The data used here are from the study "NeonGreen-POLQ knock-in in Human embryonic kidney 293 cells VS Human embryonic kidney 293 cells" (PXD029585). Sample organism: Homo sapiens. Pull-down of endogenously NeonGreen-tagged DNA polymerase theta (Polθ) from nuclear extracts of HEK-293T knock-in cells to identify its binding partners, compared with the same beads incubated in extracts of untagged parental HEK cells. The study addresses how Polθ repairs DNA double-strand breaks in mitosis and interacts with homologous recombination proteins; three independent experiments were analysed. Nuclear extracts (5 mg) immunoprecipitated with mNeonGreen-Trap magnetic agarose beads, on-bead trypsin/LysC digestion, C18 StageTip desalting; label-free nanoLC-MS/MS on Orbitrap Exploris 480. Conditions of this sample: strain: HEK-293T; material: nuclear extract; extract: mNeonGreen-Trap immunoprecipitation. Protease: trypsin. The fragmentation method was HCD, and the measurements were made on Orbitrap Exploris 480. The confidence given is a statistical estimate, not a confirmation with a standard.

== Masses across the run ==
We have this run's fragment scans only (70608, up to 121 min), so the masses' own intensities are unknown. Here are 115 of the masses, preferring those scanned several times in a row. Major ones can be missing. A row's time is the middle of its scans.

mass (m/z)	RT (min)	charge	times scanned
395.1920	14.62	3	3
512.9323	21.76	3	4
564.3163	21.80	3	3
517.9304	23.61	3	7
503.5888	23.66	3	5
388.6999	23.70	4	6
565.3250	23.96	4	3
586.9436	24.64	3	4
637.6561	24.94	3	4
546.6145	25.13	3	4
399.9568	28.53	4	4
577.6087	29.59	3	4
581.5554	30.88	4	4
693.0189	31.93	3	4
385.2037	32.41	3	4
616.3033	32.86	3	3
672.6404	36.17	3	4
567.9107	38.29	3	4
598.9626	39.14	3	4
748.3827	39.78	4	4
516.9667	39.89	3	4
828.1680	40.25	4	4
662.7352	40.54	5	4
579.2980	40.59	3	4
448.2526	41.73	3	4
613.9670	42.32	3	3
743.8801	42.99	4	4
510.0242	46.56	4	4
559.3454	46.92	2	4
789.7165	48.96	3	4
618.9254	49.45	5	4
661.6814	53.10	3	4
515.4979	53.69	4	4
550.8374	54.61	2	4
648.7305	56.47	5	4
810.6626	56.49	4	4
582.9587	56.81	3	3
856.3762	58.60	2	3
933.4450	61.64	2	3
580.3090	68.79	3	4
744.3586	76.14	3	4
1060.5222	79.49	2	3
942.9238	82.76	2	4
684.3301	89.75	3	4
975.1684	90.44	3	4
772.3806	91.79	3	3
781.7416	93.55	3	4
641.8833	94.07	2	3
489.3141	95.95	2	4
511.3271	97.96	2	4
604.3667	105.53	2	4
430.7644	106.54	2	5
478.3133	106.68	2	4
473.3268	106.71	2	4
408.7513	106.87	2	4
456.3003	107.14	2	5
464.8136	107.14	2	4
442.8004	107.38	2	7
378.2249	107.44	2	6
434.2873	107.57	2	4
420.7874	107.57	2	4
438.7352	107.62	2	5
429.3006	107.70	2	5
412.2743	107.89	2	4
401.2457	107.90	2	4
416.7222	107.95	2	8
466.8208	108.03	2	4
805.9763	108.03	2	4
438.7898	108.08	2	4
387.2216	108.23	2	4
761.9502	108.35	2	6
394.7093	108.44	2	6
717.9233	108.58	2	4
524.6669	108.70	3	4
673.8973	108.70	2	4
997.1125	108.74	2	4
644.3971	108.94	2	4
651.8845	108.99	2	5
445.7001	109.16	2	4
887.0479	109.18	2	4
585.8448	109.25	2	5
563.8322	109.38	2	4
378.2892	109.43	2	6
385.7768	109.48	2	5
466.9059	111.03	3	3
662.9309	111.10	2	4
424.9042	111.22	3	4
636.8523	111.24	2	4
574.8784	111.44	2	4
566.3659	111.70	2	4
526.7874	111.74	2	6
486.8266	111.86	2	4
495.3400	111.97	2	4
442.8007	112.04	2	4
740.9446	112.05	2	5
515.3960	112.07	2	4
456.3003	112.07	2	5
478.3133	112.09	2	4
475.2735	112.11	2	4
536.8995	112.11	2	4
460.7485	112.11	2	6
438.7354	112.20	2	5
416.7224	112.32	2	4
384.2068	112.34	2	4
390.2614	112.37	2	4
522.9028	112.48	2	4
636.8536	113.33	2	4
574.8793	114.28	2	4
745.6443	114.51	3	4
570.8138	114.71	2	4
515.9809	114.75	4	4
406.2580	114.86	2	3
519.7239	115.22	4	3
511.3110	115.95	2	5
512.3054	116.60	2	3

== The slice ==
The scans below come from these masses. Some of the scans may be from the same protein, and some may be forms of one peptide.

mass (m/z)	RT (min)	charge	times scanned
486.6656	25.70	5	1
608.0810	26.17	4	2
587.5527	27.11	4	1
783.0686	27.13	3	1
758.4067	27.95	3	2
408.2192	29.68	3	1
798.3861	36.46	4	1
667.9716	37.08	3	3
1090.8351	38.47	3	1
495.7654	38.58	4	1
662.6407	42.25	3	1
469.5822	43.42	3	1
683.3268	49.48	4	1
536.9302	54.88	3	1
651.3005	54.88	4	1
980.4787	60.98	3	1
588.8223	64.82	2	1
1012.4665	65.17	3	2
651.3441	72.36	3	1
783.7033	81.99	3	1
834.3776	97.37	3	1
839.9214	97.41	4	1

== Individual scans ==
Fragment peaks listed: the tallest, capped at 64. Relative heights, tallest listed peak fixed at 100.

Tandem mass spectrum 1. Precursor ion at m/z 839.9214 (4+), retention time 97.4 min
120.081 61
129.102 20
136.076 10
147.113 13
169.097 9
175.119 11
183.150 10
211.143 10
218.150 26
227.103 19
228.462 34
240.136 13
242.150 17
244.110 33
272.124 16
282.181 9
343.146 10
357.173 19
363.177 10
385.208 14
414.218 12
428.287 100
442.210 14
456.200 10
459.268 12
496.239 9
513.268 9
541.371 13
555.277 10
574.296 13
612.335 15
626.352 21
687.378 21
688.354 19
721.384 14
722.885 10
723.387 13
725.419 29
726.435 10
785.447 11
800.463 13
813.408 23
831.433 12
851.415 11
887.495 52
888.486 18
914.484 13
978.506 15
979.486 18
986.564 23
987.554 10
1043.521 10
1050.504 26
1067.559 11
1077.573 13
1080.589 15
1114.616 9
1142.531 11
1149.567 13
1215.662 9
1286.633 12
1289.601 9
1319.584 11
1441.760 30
Peptide call: GWIPRLLEDFGDGGAFPEIHVAQYPLDMGR
P(correct): 90%
From: SNW domain-containing protein 1 (SNW1, Q13573)
Peak annotations:
175.12: y1 +R
363.18: y3 +MG
688.35: y6 +PLD
851.42: y7 +Y
979.49: y8 +Q
1050.50: y9 +A
1149.57: y10 +V
1286.63: y11 +H
813.41: y14++ +PEI
244.11: b2 +GW
1080.59: b9
120.08: Imm-F
136.08: Imm-Y

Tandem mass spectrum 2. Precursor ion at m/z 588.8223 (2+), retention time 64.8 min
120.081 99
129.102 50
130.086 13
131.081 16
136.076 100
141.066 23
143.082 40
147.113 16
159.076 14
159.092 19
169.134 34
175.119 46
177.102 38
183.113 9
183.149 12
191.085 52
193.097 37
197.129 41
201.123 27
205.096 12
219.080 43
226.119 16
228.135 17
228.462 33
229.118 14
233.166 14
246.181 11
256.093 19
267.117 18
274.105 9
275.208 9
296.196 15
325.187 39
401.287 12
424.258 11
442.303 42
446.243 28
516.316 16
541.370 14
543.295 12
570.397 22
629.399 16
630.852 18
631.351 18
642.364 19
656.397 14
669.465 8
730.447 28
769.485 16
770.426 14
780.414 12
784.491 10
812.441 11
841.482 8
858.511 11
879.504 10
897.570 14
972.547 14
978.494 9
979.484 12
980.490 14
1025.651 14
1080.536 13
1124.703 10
Peptide call: GFNQTLDLIR
P(correct): 99%
From: Zinc finger protein 569 (ZNF569, Q5MCW4)
Peak annotations:
175.12: y1 +R
401.29: y3 +LI
516.32: y4 +D
629.40: y5 +L
730.45: y6 +T
858.51: y7 +Q
972.55: y8 +N
205.10: b2 +GF
841.48: y7-NH3
177.10: a2
120.08: Imm-F
Further peaks fit a co-eluting peptide: KSMVPVQVQLDVPVVK [z=3] - y1 147.11, y2 246.18, y4 442.30, b4 446.24, y5 541.37, b5 543.30, b6 642.36, y6 656.40, y7 769.49, b7 770.43

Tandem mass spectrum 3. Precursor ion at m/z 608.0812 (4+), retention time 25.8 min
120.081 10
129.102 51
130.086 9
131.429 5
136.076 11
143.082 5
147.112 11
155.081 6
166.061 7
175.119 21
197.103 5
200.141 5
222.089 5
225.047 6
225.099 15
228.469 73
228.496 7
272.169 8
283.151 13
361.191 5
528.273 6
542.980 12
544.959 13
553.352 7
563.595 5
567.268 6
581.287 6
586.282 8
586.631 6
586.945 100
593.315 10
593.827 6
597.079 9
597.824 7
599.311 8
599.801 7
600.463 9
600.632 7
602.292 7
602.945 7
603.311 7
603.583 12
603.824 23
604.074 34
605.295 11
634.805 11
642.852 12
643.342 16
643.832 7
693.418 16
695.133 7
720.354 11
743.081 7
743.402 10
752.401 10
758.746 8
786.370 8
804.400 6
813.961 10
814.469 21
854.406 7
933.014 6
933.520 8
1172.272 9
Peptide call: RHRDTHPGSPGSPGPALRPLPAR
P(correct): 90%
From: Zinc finger protein 444 (ZNF444, Q8N0Y2)
Peak annotations:
175.12: y1 +R
553.35: y5
693.42: y14++
813.96: y17++ +PGS
542.98: y17+++
933.01: y19++ +TH
283.15: b4++
599.80: b11++
720.35: b14++ +SPG
804.40: b16++ +PA
752.40: b22+++
786.37: b6-NH3
634.81: b12-NH3++
603.58: precursor-H2O++++
603.82: precursor-NH3++++
604.07: precursor-NH3++++ isotope
933.52: y19++ isotope

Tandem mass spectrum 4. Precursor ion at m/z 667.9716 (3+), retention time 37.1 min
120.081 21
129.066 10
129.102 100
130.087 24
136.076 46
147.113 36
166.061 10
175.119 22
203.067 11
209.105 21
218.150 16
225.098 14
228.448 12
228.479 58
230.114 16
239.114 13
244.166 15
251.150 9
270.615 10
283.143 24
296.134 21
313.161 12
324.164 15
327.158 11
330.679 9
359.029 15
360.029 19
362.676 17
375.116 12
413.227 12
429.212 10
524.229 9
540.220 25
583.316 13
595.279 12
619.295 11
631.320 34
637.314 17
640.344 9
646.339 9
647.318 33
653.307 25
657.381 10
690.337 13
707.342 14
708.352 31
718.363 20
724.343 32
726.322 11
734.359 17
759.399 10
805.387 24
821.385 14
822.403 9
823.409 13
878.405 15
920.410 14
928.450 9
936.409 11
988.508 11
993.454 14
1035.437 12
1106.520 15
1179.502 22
Peptide call: AHSPM[Oxidation]IAVGSDDSSPNAMAK
P(correct): 99%
From: Nucleoporin SEH1 (SEH1L, Q96EE3)
Peak annotations:
147.11: y1 +K
218.15: y2 +A
631.32: y6
718.36: y7 +S
805.39: y8 +S
920.41: y9 +D
1035.44: y10 +D
1179.50: y12 +GS
209.11: b2 +AH
296.13: b3 +S
540.22: b5 +PM[Oxidation]
270.62: b5++
653.31: b6 +I
327.16: b6++
724.34: b7 +A
362.68: b7++
823.41: b8 +V
129.10: y1-H2O
130.09: y1-NH3
375.12: GSDD internal

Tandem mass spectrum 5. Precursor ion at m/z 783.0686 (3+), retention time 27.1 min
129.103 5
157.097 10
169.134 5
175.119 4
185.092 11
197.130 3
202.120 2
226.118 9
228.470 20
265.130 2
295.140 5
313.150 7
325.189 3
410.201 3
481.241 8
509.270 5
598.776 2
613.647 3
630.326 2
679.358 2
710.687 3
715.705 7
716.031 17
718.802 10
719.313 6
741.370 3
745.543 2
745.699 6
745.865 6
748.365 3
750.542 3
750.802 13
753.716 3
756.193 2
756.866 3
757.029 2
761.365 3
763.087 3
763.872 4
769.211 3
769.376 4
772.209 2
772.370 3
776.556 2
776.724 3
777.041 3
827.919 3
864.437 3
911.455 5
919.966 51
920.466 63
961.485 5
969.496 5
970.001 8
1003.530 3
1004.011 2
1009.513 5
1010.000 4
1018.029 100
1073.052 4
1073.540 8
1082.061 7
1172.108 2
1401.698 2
Peptide call: SPQPVPSPRPQSQPPHSSPSPR
P(correct): 90%
From: Histone acetyltransferase p300 (EP300, Q09472)
Peak annotations:
175.12: y1 +R
630.33: y6
864.44: y8 +PH
961.49: y9 +P
481.24: y9++
1401.70: y13
827.92: y15++ +PR
919.97: y17++ +PS
969.50: y18++ +V
1018.03: y19++ +P
1082.06: y20++ +Q
185.09: b2 +SP
313.15: b3 +Q
410.20: b4 +P
509.27: b5 +V
911.46: y17-NH3++
1009.51: y19-NH3++
1073.05: y20-H2O++
1073.54: y20-NH3++
295.14: b3-H2O
157.10: a2
169.13: PV-CO internal
197.13: PV internal
226.12: PQ internal
325.19: QPV internal
920.47: y17++ isotope
970.00: y18++ isotope

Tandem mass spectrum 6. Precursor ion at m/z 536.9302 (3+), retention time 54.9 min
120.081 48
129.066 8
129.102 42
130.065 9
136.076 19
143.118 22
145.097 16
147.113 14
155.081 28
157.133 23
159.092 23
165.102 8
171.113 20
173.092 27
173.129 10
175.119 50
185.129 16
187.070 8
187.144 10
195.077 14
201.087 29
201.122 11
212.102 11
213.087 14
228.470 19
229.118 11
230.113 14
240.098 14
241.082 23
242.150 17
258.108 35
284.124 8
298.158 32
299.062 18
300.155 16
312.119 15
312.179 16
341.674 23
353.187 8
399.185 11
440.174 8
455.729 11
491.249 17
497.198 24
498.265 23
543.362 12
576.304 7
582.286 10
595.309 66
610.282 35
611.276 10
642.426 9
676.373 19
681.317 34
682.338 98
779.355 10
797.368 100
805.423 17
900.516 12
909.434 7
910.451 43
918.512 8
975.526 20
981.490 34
Peptide call: QEAEGLALDSPWHR
P(correct): 99%
From: Zinc finger protein 444 (ZNF444, Q8N0Y2)
Peak annotations:
175.12: y1 +R
312.18: y2 +H
595.31: y4 +PW
298.16: y4++
682.34: y5 +S
341.67: y5++
797.37: y6 +D
399.19: y6++
910.45: y7 +L
455.73: y7++
981.49: y8 +A
491.25: y8++
576.30: y10++ +GL
258.11: b2 +QE
779.36: y6-H2O
240.10: b2-H2O
241.08: b2-NH3
312.12: b3-NH3
440.17: b4-H2O
497.20: b5-H2O
610.28: b6-H2O
681.32: b7-H2O
909.43: b9-H2O
230.11: a2
143.12: GL-CO internal
157.13: LA-CO internal
171.11: GL internal
173.09: EA-CO internal
185.13: LA internal
187.07: EG internal
201.09: EA internal
201.12: LD-CO internal
229.12: LD internal
242.15: GLA internal
300.16: EGL internal
159.09: Imm-W

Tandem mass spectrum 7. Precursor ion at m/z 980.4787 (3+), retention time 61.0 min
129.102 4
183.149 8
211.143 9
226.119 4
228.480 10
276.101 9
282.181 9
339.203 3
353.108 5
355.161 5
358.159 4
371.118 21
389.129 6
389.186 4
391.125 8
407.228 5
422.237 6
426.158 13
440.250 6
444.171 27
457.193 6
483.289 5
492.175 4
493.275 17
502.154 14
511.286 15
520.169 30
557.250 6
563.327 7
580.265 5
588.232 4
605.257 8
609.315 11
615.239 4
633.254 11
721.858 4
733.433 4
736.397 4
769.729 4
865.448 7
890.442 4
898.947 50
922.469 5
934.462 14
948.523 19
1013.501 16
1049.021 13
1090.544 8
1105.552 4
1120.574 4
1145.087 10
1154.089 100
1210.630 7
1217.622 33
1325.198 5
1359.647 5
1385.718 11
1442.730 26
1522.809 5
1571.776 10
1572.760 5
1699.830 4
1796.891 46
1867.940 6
Peptide call: EDSGMIPLAGTAPGAEGPAPGDSQAVRPYK
P(correct): 99%
From: Zinc finger protein 444 (ZNF444, Q8N0Y2)
Peak annotations:
407.23: y3 +PYK
563.33: y4 +R
733.43: y6 +AV
948.52: y8 +SQ
1120.57: y10 +GD
1217.62: y11 +P
609.32: y11++
1385.72: y13 +PA
1442.73: y14 +G
1571.78: y15 +E
1699.83: y17 +GA
1796.89: y18 +P
898.95: y18++
1867.94: y19 +A
934.46: y19++
1013.50: y21++ +GT
1049.02: y22++ +A
1105.55: y23++ +L
1154.09: y24++ +P
1210.63: y25++ +I
389.13: b4
520.17: b5 +M
633.25: b6 +I
129.10: y1-H2O
890.44: y18-NH3++
1145.09: y24-H2O++
371.12: b4-H2O
502.15: b5-H2O
615.24: b6-H2O
492.18: a5
605.26: a6
183.15: IP-CO internal
211.14: IP internal
226.12: APG internal
276.10: SGM internal
282.18: PLA internal
339.20: PLAG internal
355.16: PGAE internal
389.19: SGMI internal
391.13: DSGM internal
440.25: PLAGT internal
511.29: PLAGTA internal

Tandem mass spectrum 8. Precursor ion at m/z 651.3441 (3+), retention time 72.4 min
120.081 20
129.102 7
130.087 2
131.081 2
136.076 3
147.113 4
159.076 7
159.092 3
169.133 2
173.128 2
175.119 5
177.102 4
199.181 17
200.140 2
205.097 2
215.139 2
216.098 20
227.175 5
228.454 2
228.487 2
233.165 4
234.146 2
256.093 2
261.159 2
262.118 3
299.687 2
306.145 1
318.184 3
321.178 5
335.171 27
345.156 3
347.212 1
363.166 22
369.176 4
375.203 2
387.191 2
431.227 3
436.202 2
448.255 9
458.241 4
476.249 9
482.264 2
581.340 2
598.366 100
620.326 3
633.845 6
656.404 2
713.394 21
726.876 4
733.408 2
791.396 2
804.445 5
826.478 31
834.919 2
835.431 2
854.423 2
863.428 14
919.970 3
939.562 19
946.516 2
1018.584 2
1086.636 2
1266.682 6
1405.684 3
Peptide call: ILGSEGEPAFRFLVDSSK
P(correct): 99%
From: Probable glutathione peroxidase 8 (GPX8, Q8TED1)
Peak annotations:
147.11: y1 +K
234.15: y2 +S
321.18: y3 +S
436.20: y4 +D
1266.68: y11
633.85: y11++
726.88: y13++ +GE
791.40: y14++ +E
834.92: y15++ +S
863.43: y16++ +G
919.97: y17++ +L
227.18: b2 +IL
854.42: b9
129.10: y1-H2O
130.09: y1-NH3
482.26: b5-H2O
199.18: a2
120.08: Imm-F

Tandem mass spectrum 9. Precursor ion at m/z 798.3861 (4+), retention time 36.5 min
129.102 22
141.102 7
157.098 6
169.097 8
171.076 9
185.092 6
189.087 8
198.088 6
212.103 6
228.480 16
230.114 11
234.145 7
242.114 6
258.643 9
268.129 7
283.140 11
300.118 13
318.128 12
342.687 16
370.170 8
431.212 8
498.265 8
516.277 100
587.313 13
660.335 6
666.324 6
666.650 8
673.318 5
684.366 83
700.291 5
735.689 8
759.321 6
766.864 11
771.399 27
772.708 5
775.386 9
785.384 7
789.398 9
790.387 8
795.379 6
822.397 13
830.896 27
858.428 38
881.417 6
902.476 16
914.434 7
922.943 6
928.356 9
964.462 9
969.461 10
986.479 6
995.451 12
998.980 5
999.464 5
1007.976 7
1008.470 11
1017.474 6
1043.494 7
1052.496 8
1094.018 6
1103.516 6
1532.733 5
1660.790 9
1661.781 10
Peptide call: STELKTEIKEEEDQPSTSATQSSPAPGQSK
P(correct): 99%
From: Histone acetyltransferase p300 (EP300, Q09472)
Peak annotations:
234.15: y2 +SK
516.28: y5 +PGQ
258.64: y5++
587.31: y6 +A
684.37: y7 +P
342.69: y7++
771.40: y8 +S
858.43: y9 +S
986.48: y10 +Q
189.09: b2 +ST
318.13: b3 +E
431.21: b4 +L
789.40: b7 +KTE
902.48: b8 +I
1532.73: b13
766.86: b13++
1660.79: b14 +Q
830.90: b14++
922.94: b16++ +PS
1052.50: b19++ +TSA
735.69: b20+++ +T
129.10: y1-H2O
498.27: y5-H2O
969.46: y10-NH3
171.08: b2-H2O
300.12: b3-H2O
822.40: b14-NH3++
914.43: b16-NH3++
964.46: b17-H2O++
1007.98: b18-H2O++
1008.47: b18-NH3++
1043.49: b19-H2O++
1094.02: b20-H2O++
141.10: PA-CO internal
157.10: PS-CO internal
169.10: PA internal
185.09: PS internal
212.10: TQ-H2O internal
230.11: TQ internal
283.14: PGQ internal
370.17: PGQS internal
1661.78: b14 isotope

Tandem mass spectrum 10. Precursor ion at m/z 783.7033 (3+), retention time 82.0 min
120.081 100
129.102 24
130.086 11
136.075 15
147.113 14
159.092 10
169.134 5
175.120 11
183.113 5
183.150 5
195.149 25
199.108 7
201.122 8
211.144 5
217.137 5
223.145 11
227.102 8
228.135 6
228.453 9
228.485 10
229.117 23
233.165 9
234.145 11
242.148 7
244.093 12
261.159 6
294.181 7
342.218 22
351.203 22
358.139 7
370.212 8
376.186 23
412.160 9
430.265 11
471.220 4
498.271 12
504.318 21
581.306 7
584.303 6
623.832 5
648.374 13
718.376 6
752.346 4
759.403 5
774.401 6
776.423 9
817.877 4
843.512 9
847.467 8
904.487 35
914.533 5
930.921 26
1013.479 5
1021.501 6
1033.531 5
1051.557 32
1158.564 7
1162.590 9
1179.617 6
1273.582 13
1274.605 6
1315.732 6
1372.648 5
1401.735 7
Peptide call: LDFLPEMMVDHCSLNSSPVSK
P(correct): 99%
From: Isoform 4 of CUGBP Elav-like family member 1 (CELF1, Q92879-4)
Peak annotations:
147.11: y1 +K
234.15: y2 +S
430.27: y4 +PV
718.38: y7 +NSS
1021.50: y10 +CSL
1158.56: y11 +H
1273.58: y12 +D
1372.65: y13 +V
752.35: y14++ +M
817.88: y15++ +M
930.92: y17++ +PE
229.12: b2 +LD
376.19: b3 +F
129.10: y1-H2O
130.09: y1-NH3
201.12: a2
120.08: Imm-F

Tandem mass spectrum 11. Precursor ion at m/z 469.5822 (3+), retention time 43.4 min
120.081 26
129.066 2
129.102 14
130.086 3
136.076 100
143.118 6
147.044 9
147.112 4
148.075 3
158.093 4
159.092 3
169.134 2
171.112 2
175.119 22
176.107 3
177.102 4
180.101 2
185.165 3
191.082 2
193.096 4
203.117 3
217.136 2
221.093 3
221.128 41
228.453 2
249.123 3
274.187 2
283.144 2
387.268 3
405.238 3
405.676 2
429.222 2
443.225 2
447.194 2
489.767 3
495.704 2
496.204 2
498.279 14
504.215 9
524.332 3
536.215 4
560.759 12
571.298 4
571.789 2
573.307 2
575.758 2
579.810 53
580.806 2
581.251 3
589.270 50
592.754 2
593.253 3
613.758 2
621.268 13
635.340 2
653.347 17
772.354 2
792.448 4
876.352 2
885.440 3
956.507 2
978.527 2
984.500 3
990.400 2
Peptide call: TFYWREHLVR
P(correct): 99%
From: Zinc finger protein 444 (ZNF444, Q8N0Y2)
Peak annotations:
175.12: y1 +R
274.19: y2 +V
387.27: y3 +L
524.33: y4 +H
405.24: y6++ +RE
498.28: y7++ +W
579.81: y8++ +Y
653.35: y9++ +F
249.12: b2 +TF
158.09: y1-NH3
792.45: y6-NH3
978.53: y7-NH3
489.77: y7-NH3++
571.30: y8-NH3++
221.13: a2
120.08: Imm-F
136.08: Imm-Y
159.09: Imm-W

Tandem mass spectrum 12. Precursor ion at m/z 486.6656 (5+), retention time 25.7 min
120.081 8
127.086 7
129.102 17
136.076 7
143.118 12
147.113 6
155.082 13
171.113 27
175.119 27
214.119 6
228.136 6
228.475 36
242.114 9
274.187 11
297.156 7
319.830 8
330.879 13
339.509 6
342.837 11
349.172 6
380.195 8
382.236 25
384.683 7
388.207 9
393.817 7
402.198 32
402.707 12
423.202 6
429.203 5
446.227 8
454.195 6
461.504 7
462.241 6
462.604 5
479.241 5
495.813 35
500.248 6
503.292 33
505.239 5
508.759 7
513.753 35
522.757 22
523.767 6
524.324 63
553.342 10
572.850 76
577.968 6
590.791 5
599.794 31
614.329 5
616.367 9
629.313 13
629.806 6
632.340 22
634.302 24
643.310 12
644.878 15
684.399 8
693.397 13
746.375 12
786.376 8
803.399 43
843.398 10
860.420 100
The same neutral mass as scan 3, at another charge and at about the same time. The peaks in common include scan 3's b11++, y1 and y5.
Peptide call: RHRDTHPGSPGSPGPALRPLPAR
P(correct): 90%
From: Zinc finger protein 444 (ZNF444, Q8N0Y2)
Peak annotations:
175.12: y1 +R
553.34: y5
495.81: y9++
330.88: y9+++
524.32: y10++ +G
572.85: y11++ +P
382.24: y11+++
616.37: y12++ +S
644.88: y13++ +G
693.40: y14++ +P
462.60: y14+++
803.40: b6
479.24: b8++ +PG
319.83: b8+++
522.76: b9++ +S
599.79: b11++ +PG
643.31: b12++ +S
684.40: y14-H2O++
786.38: b6-NH3
513.75: b9-H2O++
590.79: b11-H2O++
634.30: b12-H2O++
127.09: PG-CO internal
155.08: PG internal
242.11: PGS internal

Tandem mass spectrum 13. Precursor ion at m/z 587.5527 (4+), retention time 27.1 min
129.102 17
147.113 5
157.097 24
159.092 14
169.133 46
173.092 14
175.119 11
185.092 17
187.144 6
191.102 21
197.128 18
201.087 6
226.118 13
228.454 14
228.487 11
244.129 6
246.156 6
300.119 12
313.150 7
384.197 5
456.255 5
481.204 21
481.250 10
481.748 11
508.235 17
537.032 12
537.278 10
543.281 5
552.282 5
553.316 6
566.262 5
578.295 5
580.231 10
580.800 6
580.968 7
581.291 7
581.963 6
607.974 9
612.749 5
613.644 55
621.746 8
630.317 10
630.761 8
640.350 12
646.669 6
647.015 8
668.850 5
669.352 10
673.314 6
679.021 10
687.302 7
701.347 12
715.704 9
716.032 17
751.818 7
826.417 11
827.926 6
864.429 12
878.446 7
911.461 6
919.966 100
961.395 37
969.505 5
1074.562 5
Same neutral mass as scan 5, at another charge and at about the same time. Recurring here: scan 5's b3, y1, y6, y8, y9++, y15++, y17++ and y18++.
Peptide call: SPQPVPSPRPQSQPPHSSPSPR
P(correct): 99%
From: Histone acetyltransferase p300 (EP300, Q09472)
Peak annotations:
175.12: y1 +R
456.26: y4 +PSP
543.28: y5 +S
630.32: y6 +S
384.20: y7++ +H
864.43: y8 +P
481.25: y9++ +P
701.35: y13++
827.93: y15++ +PR
552.28: y15+++
581.29: y16+++ +S
919.97: y17++ +P
613.64: y17+++
969.51: y18++ +V
646.67: y18+++
679.02: y19+++ +P
185.09: b2 +SP
313.15: b3 +Q
911.46: y17-NH3++
157.10: a2
481.75: y9++ isotope

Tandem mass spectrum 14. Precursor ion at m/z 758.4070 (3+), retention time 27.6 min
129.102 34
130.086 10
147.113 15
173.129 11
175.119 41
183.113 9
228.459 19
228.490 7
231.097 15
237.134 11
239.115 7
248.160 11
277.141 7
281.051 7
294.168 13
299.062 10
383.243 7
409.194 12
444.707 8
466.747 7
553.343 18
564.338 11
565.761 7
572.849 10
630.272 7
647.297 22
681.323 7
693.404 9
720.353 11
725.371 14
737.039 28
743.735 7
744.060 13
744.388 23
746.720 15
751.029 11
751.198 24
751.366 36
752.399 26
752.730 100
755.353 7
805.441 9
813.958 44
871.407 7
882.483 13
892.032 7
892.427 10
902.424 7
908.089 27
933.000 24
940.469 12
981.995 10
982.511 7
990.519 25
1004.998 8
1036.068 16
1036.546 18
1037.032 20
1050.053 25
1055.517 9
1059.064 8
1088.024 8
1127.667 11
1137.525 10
Relative to scan 12, the neutral mass is about 156.09 Da lighter. The peaks in common include scan 12's y1, y5, y11++ and y14++. Moved by the same mass, divided by the ion's charge: scan 12's b6 to 647.30 (b5 here), b9++ to 444.71 (b8++ here).
Peptide call: HRDTHPGSPGSPGPALRPLPAR
P(correct): 90%
From: Zinc finger protein 444 (ZNF444, Q8N0Y2)
Peak annotations:
175.12: y1 +R
553.34: y5
572.85: y11++
693.40: y14++ +PGS
813.96: y17++ +PGS
882.48: y18++ +H
933.00: y19++ +T
990.52: y20++ +D
294.17: b2 +HR
409.19: b3 +D
647.30: b5 +TH
444.71: b8++ +PGS
1050.05: b21++
1127.67: y11-NH3
564.34: y11-NH3++
805.44: y17-NH3++
982.00: y20-NH3++
277.14: b2-NH3
630.27: b5-NH3
752.40: precursor-H2O+++
752.73: precursor-NH3+++
239.12: TH internal

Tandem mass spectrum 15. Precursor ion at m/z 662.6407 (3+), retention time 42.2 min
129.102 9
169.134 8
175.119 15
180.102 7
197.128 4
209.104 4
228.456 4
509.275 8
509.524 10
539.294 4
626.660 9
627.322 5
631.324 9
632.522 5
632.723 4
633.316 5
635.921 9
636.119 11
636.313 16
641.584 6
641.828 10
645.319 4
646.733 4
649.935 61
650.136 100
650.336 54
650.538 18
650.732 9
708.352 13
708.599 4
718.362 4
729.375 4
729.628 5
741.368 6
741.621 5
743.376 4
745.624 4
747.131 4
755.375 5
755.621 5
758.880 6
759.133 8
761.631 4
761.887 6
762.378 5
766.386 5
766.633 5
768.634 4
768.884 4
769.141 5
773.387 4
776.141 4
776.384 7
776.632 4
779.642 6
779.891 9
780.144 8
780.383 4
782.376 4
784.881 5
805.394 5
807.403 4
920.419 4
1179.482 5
Against scan 4, this peptide measures about 15.99 Da lighter. Shared peaks include that scan's b2, y6, y7, y8, y9 and y12. Moved by the same mass: that scan's b7 to 708.35, b8 to 807.40.
Peptide call: AHSPMIAVGSDDSSPNAMAK
P(correct): 90%
From: Nucleoporin SEH1 (SEH1L, Q96EE3)
Peak annotations:
631.32: y6
718.36: y7 +S
805.39: y8 +S
920.42: y9 +D
1179.48: y12 +GSD
209.10: b2 +AH
708.35: b7
807.40: b8 +V
129.10: y1-H2O

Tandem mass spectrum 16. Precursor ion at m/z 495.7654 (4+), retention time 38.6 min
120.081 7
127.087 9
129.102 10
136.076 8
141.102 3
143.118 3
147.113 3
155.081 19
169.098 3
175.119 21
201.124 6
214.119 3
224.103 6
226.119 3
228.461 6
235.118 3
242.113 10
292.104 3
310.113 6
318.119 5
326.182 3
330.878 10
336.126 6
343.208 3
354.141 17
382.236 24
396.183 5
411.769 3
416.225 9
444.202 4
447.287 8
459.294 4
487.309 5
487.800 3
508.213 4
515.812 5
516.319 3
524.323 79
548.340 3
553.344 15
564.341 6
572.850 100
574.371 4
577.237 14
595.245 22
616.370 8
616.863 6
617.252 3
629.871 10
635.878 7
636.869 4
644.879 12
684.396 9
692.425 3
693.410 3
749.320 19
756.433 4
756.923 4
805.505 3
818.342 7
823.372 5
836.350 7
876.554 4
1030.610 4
Compared with scan 14, the neutral mass is about 293.17 Da lighter. Recurring here: that scan's y1, y5, y11++ and y14++.
Peptide call: DTHPGSPGSPGPALRPLPAR
P(correct): 99%
From: Zinc finger protein 444 (ZNF444, Q8N0Y2)
Peak annotations:
175.12: y1 +R
343.21: y3 +PA
553.34: y5 +PL
411.77: y7++ +LR
447.29: y8++ +A
330.88: y9+++ +P
524.32: y10++ +G
572.85: y11++ +P
382.24: y11+++
616.37: y12++ +S
644.88: y13++ +G
693.41: y14++ +P
354.14: b3 +DTH
508.21: b5 +PG
595.25: b6 +S
749.32: b8 +PG
836.35: b9 +S
326.18: y3-NH3
692.43: y6-NH3
805.51: y7-NH3
1030.61: y10-NH3
515.81: y10-NH3++
564.34: y11-NH3++
635.88: y13-H2O++
684.40: y14-H2O++
756.92: y16-NH3++
577.24: b6-H2O
818.34: b9-H2O
127.09: PG-CO internal
141.10: PA-CO internal
155.08: PG internal
169.10: PA internal
224.10: PGS-H2O internal
226.12: GPA internal
235.12: HP internal
242.11: PGS internal

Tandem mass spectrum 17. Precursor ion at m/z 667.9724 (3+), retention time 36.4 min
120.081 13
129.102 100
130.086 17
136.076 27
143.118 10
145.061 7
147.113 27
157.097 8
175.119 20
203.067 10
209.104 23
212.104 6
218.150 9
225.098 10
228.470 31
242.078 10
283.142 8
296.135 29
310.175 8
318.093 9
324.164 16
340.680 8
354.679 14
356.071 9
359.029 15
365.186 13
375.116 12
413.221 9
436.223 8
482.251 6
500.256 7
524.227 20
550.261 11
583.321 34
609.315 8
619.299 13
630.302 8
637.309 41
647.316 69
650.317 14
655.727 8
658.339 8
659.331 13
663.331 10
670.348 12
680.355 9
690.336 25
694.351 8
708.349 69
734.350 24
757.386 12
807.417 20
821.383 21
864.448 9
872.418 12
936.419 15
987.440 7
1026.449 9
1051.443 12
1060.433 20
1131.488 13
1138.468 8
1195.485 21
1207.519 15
The same precursor as scan 4. A modification may sit on another residue here, which would move the fragments between the two sites. Shared peaks include that scan's b2, b3, y1 and y2.
Peptide call: AHSPMIAVGSDDSSPNAM[Oxidation]AK
P(correct): 99%
From: Nucleoporin SEH1 (SEH1L, Q96EE3)
Peak annotations:
147.11: y1 +K
218.15: y2 +A
365.19: y3 +M[Oxidation]
436.22: y4 +A
550.26: y5 +N
647.32: y6 +P
324.16: y6++
734.35: y7 +S
821.38: y8 +S
936.42: y9 +D
1051.44: y10 +D
1138.47: y11 +S
1195.49: y12 +G
209.10: b2 +AH
296.14: b3 +S
524.23: b5 +PM
637.31: b6 +I
708.35: b7 +A
354.68: b7++
807.42: b8 +V
864.45: b9 +G
129.10: y1-H2O
130.09: y1-NH3
583.32: y6-CH4SO
670.35: y7-CH4SO
757.39: y8-CH4SO
987.44: y10-CH4SO
1131.49: y12-CH4SO
619.30: b6-H2O
690.34: b7-H2O
609.32: a6
680.36: a7
145.06: GS internal
157.10: VG internal
203.07: SD internal
212.10: PN internal
225.10: HS internal
283.14: PNA internal
318.09: SDD internal
375.12: GSDD internal
413.22: PMIA internal

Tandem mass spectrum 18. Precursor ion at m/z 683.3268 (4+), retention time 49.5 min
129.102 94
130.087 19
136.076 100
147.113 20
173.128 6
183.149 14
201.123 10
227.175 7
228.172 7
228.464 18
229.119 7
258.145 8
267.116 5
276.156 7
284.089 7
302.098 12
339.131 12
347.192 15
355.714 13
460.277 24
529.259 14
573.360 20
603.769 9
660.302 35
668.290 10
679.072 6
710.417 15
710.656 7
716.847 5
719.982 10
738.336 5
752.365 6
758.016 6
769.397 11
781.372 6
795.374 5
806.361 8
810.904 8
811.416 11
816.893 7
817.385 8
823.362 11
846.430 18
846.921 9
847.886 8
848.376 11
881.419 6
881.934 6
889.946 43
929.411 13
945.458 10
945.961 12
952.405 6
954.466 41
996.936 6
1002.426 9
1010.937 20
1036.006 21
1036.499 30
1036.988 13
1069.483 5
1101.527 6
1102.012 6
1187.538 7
Peptide call: KVEGDMYESANNRAEYYHLLAEK
P(correct): 99%
From: Histone acetyltransferase p300 (EP300, Q09472)
Peak annotations:
147.11: y1 +K
276.16: y2 +E
347.19: y3 +A
460.28: y4 +L
573.36: y5 +L
710.42: y6 +H
355.71: y6++
810.90: y13++
846.43: y14++ +A
889.95: y15++ +S
954.47: y16++ +E
1036.01: y17++ +Y
1101.53: y18++ +M
1187.54: y20++ +GD
228.17: b2 +KV
529.26: b5 +EGD
660.30: b6 +M
823.36: b7 +Y
952.41: b8 +E
847.89: b15++
929.41: b16++ +Y
1010.94: b17++ +Y
719.98: b18+++ +H
795.37: b20+++ +LL
129.10: y1-H2O
130.09: y1-NH3
258.15: y2-H2O
881.42: y15-NH3++
945.46: y16-H2O++
945.96: y16-NH3++
603.77: b11-H2O++
1002.43: b17-NH3++
679.07: precursor-NH3++++
201.12: VE-CO internal
227.18: LL internal
229.12: VE internal
284.09: EGD-H2O internal
302.10: EGD internal
136.08: Imm-Y
1036.50: y17++ isotope

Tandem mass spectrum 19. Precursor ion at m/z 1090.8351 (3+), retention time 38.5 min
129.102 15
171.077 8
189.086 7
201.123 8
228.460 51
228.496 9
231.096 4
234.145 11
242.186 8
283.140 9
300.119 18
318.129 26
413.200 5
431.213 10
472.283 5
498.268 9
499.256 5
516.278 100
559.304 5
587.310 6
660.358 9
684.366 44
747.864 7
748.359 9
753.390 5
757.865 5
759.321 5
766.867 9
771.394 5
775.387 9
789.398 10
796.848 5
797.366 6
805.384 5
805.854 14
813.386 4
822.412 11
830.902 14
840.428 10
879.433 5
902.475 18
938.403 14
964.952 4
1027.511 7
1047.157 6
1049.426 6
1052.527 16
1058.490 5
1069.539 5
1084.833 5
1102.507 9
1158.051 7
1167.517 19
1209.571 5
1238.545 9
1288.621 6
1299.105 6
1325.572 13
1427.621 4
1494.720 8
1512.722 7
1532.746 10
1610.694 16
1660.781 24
Against scan 9, this peptide measures about 79.97 Da heavier. Shared peaks include scan 9's b13, b13++, b14, b14++, y2, y5, y6 and y7. Shifted by that mass: scan 9's y9 to 938.40.
Peptide call: STELKTEIKEEEDQPSTSATQSS[Phospho]PAPGQSK
P(correct): 90%
Alternative assignments: STELKTEIKEEEDQPSTSATQS[Phospho]SPAPGQSK, probability 10%
Positional isomers that this scan does not fully resolve.
From: Histone acetyltransferase p300 (EP300, Q09472)
Peak annotations for the leading candidate:
234.15: y2 +SK
516.28: y5 +PGQ
587.31: y6 +A
684.37: y7 +P
938.40: y9 +SS[Phospho]
1167.52: y11 +TQ
1238.55: y12 +A
1325.57: y13 +S
1610.69: y16 +PST
805.85: y16++
189.09: b2 +ST
318.13: b3 +E
431.21: b4 +L
559.30: b5 +K
660.36: b6 +T
789.40: b7 +E
902.48: b8 +I
1532.75: b13
766.87: b13++
1660.78: b14 +Q
830.90: b14++
879.43: b15++ +P
129.10: y1-H2O
498.27: y5-H2O
499.26: y5-NH3
753.39: y8-H3PO4
840.43: y9-H3PO4
1049.43: y10-NH3
1069.54: y11-H3PO4
1512.72: y16-H3PO4
796.85: y16-H2O++
171.08: b2-H2O
300.12: b3-H2O
413.20: b4-H2O
771.39: b7-H2O
757.87: b13-H2O++
964.95: b17-NH3++
1158.05: b21-H2O++
1084.83: precursor-H2O+++
231.10: TE internal
242.19: LK internal
283.14: PGQ internal

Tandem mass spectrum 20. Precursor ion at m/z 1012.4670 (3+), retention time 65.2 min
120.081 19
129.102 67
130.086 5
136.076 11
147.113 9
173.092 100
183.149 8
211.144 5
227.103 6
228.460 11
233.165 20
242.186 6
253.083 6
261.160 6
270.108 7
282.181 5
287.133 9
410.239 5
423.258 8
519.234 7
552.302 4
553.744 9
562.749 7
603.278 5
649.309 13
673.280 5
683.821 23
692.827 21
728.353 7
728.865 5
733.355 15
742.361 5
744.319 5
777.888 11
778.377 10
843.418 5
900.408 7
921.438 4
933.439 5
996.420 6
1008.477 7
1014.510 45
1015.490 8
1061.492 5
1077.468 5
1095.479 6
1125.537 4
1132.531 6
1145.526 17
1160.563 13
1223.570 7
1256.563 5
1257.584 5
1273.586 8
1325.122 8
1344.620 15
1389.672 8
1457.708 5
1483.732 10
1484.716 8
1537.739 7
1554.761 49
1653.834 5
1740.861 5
Peptide call: no peptide assigned

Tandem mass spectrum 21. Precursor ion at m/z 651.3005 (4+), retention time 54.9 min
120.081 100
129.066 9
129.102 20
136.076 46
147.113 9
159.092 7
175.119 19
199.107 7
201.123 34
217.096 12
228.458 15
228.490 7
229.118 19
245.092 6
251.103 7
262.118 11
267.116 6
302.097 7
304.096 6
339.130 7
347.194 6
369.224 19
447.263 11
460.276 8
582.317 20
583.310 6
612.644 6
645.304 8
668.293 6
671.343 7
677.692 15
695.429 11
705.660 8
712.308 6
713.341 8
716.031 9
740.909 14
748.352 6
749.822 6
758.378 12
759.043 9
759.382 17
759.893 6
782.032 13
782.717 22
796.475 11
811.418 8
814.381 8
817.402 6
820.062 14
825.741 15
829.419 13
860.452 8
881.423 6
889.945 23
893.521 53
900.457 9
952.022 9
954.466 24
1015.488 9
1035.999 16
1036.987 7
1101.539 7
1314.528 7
Relative to scan 18, the neutral mass is about 128.11 Da lighter. Recurring here: scan 18's y1, y3, y4, y15++, y16++ and y17++.
Peptide call: VEGDMYESANNRAEYYHLLAEK
P(correct): 90%
From: Histone acetyltransferase p300 (EP300, Q09472)
Peak annotations:
147.11: y1 +K
347.19: y3 +AE
460.28: y4 +L
889.95: y15++
954.47: y16++ +E
1036.00: y17++ +Y
229.12: b2 +VE
129.10: y1-H2O
201.12: a2
302.10: EGD internal
304.10: GDM internal
136.08: Imm-Y

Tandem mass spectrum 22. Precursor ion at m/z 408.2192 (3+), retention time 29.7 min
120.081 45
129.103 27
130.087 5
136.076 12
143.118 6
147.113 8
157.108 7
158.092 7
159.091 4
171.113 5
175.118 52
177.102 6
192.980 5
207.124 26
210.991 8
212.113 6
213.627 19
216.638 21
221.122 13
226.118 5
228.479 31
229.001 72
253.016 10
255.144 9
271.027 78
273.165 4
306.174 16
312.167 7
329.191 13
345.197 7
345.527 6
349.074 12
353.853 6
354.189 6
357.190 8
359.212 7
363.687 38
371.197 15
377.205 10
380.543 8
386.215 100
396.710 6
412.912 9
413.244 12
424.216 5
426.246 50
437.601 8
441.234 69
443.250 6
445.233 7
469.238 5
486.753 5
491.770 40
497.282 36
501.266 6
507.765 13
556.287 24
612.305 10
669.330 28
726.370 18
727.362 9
Peptide call: RFHLGDAPGPR
P(correct): 99%
From: Zinc finger protein 444 (ZNF444, Q8N0Y2)
Peak annotations:
175.12: y1 +R
329.19: y3 +GP
426.25: y4 +P
213.63: y4++
497.28: y5 +A
612.31: y6 +D
669.33: y7 +G
441.23: b3 +RFH
221.12: b3++
306.17: b5++ +LG
726.37: b6 +D
363.69: b6++
157.11: y1-H2O
158.09: y1-NH3
255.14: y2-NH3
312.17: y3-NH3
212.11: b3-H2O++
413.24: a3
143.12: LG-CO internal
171.11: LG internal
226.12: APG internal
120.08: Imm-F

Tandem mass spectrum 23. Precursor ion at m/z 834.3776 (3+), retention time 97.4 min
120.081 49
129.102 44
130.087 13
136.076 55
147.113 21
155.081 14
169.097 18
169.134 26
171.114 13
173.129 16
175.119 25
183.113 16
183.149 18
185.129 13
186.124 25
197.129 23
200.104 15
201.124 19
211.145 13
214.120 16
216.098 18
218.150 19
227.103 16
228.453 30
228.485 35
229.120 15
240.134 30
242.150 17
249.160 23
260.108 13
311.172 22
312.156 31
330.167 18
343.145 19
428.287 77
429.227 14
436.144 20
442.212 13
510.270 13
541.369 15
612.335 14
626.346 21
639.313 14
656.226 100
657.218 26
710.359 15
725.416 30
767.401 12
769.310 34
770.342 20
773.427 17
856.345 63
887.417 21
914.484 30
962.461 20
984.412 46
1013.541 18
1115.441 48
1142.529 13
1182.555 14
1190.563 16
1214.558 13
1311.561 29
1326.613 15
Peptide call: LSEVFEQEIDPVM[Oxidation]QS[Dehydrated]LGYCCGR
P(correct): 35%
From: Histone acetyltransferase p300 (EP300, Q09472), if the peptide is right
Peak annotations:
175.12: y1 +R
1115.44: y10
1311.56: y12 +PV
770.34: y14++ +ID
201.12: b2 +LS
330.17: b3 +E
962.46: b8
1190.56: b10 +ID
183.11: b2-H2O
312.16: b3-H2O
173.13: a2
240.13: S[Dehydrated]LG internal
311.17: QS[Dehydrated]L internal
120.08: Imm-F
136.08: Imm-Y

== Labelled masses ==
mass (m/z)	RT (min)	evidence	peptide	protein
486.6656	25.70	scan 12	RHRDTHPGSPGSPGPALRPLPAR	ZNF444
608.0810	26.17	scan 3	RHRDTHPGSPGSPGPALRPLPAR	ZNF444
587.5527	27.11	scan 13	SPQPVPSPRPQSQPPHSSPSPR	EP300
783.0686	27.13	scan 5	SPQPVPSPRPQSQPPHSSPSPR	EP300
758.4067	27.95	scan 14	HRDTHPGSPGSPGPALRPLPAR	ZNF444
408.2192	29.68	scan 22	RFHLGDAPGPR	ZNF444
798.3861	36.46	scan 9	STELKTEIKEEEDQPSTSATQSSPAPGQSK	EP300
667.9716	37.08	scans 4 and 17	AHSPMIAVGSDDSSPNAM[Oxidation]AK	SEH1L
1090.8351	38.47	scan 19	STELKTEIKEEEDQPSTSATQSS[Phospho]PAPGQSK (site uncertain)	EP300
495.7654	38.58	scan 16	DTHPGSPGSPGPALRPLPAR	ZNF444
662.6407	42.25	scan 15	AHSPMIAVGSDDSSPNAMAK	SEH1L
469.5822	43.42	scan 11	TFYWREHLVR	ZNF444
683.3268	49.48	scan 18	KVEGDMYESANNRAEYYHLLAEK	EP300
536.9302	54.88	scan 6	QEAEGLALDSPWHR	ZNF444
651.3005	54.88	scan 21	VEGDMYESANNRAEYYHLLAEK	EP300
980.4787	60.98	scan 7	EDSGMIPLAGTAPGAEGPAPGDSQAVRPYK	ZNF444
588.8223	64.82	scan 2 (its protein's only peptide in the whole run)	GFNQTLDLIR	ZNF569 (rests on one peptide)
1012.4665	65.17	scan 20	unlabelled	-
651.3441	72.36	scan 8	ILGSEGEPAFRFLVDSSK	GPX8
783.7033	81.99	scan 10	LDFLPEMMVDHCSLNSSPVSK	CELF1
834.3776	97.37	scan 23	LSEVFEQEIDPVM[Oxidation]QS[Dehydrated]LGYCCGR (only a guess)	EP300, if the peptide is right
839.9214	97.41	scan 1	GWIPRLLEDFGDGGAFPEIHVAQYPLDMGR	SNW1

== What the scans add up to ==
- Scans 3, 6, 7, 11, 12, 14, 16 and 22: 7 peptides of Zinc finger protein 444 (ZNF444, Q8N0Y2). These scans cover residues 9-22, 25-35, 128-157, 224-246 and 258-267 of its 327 residues.
- Scans 5, 9, 13, 18, 19 and 21: 4 peptides of Histone acetyltransferase p300 (EP300, Q09472). These scans cover residues 614-636, 1016-1045 and 2309-2330 of its 2414 residues. Scan 23 may belong here too.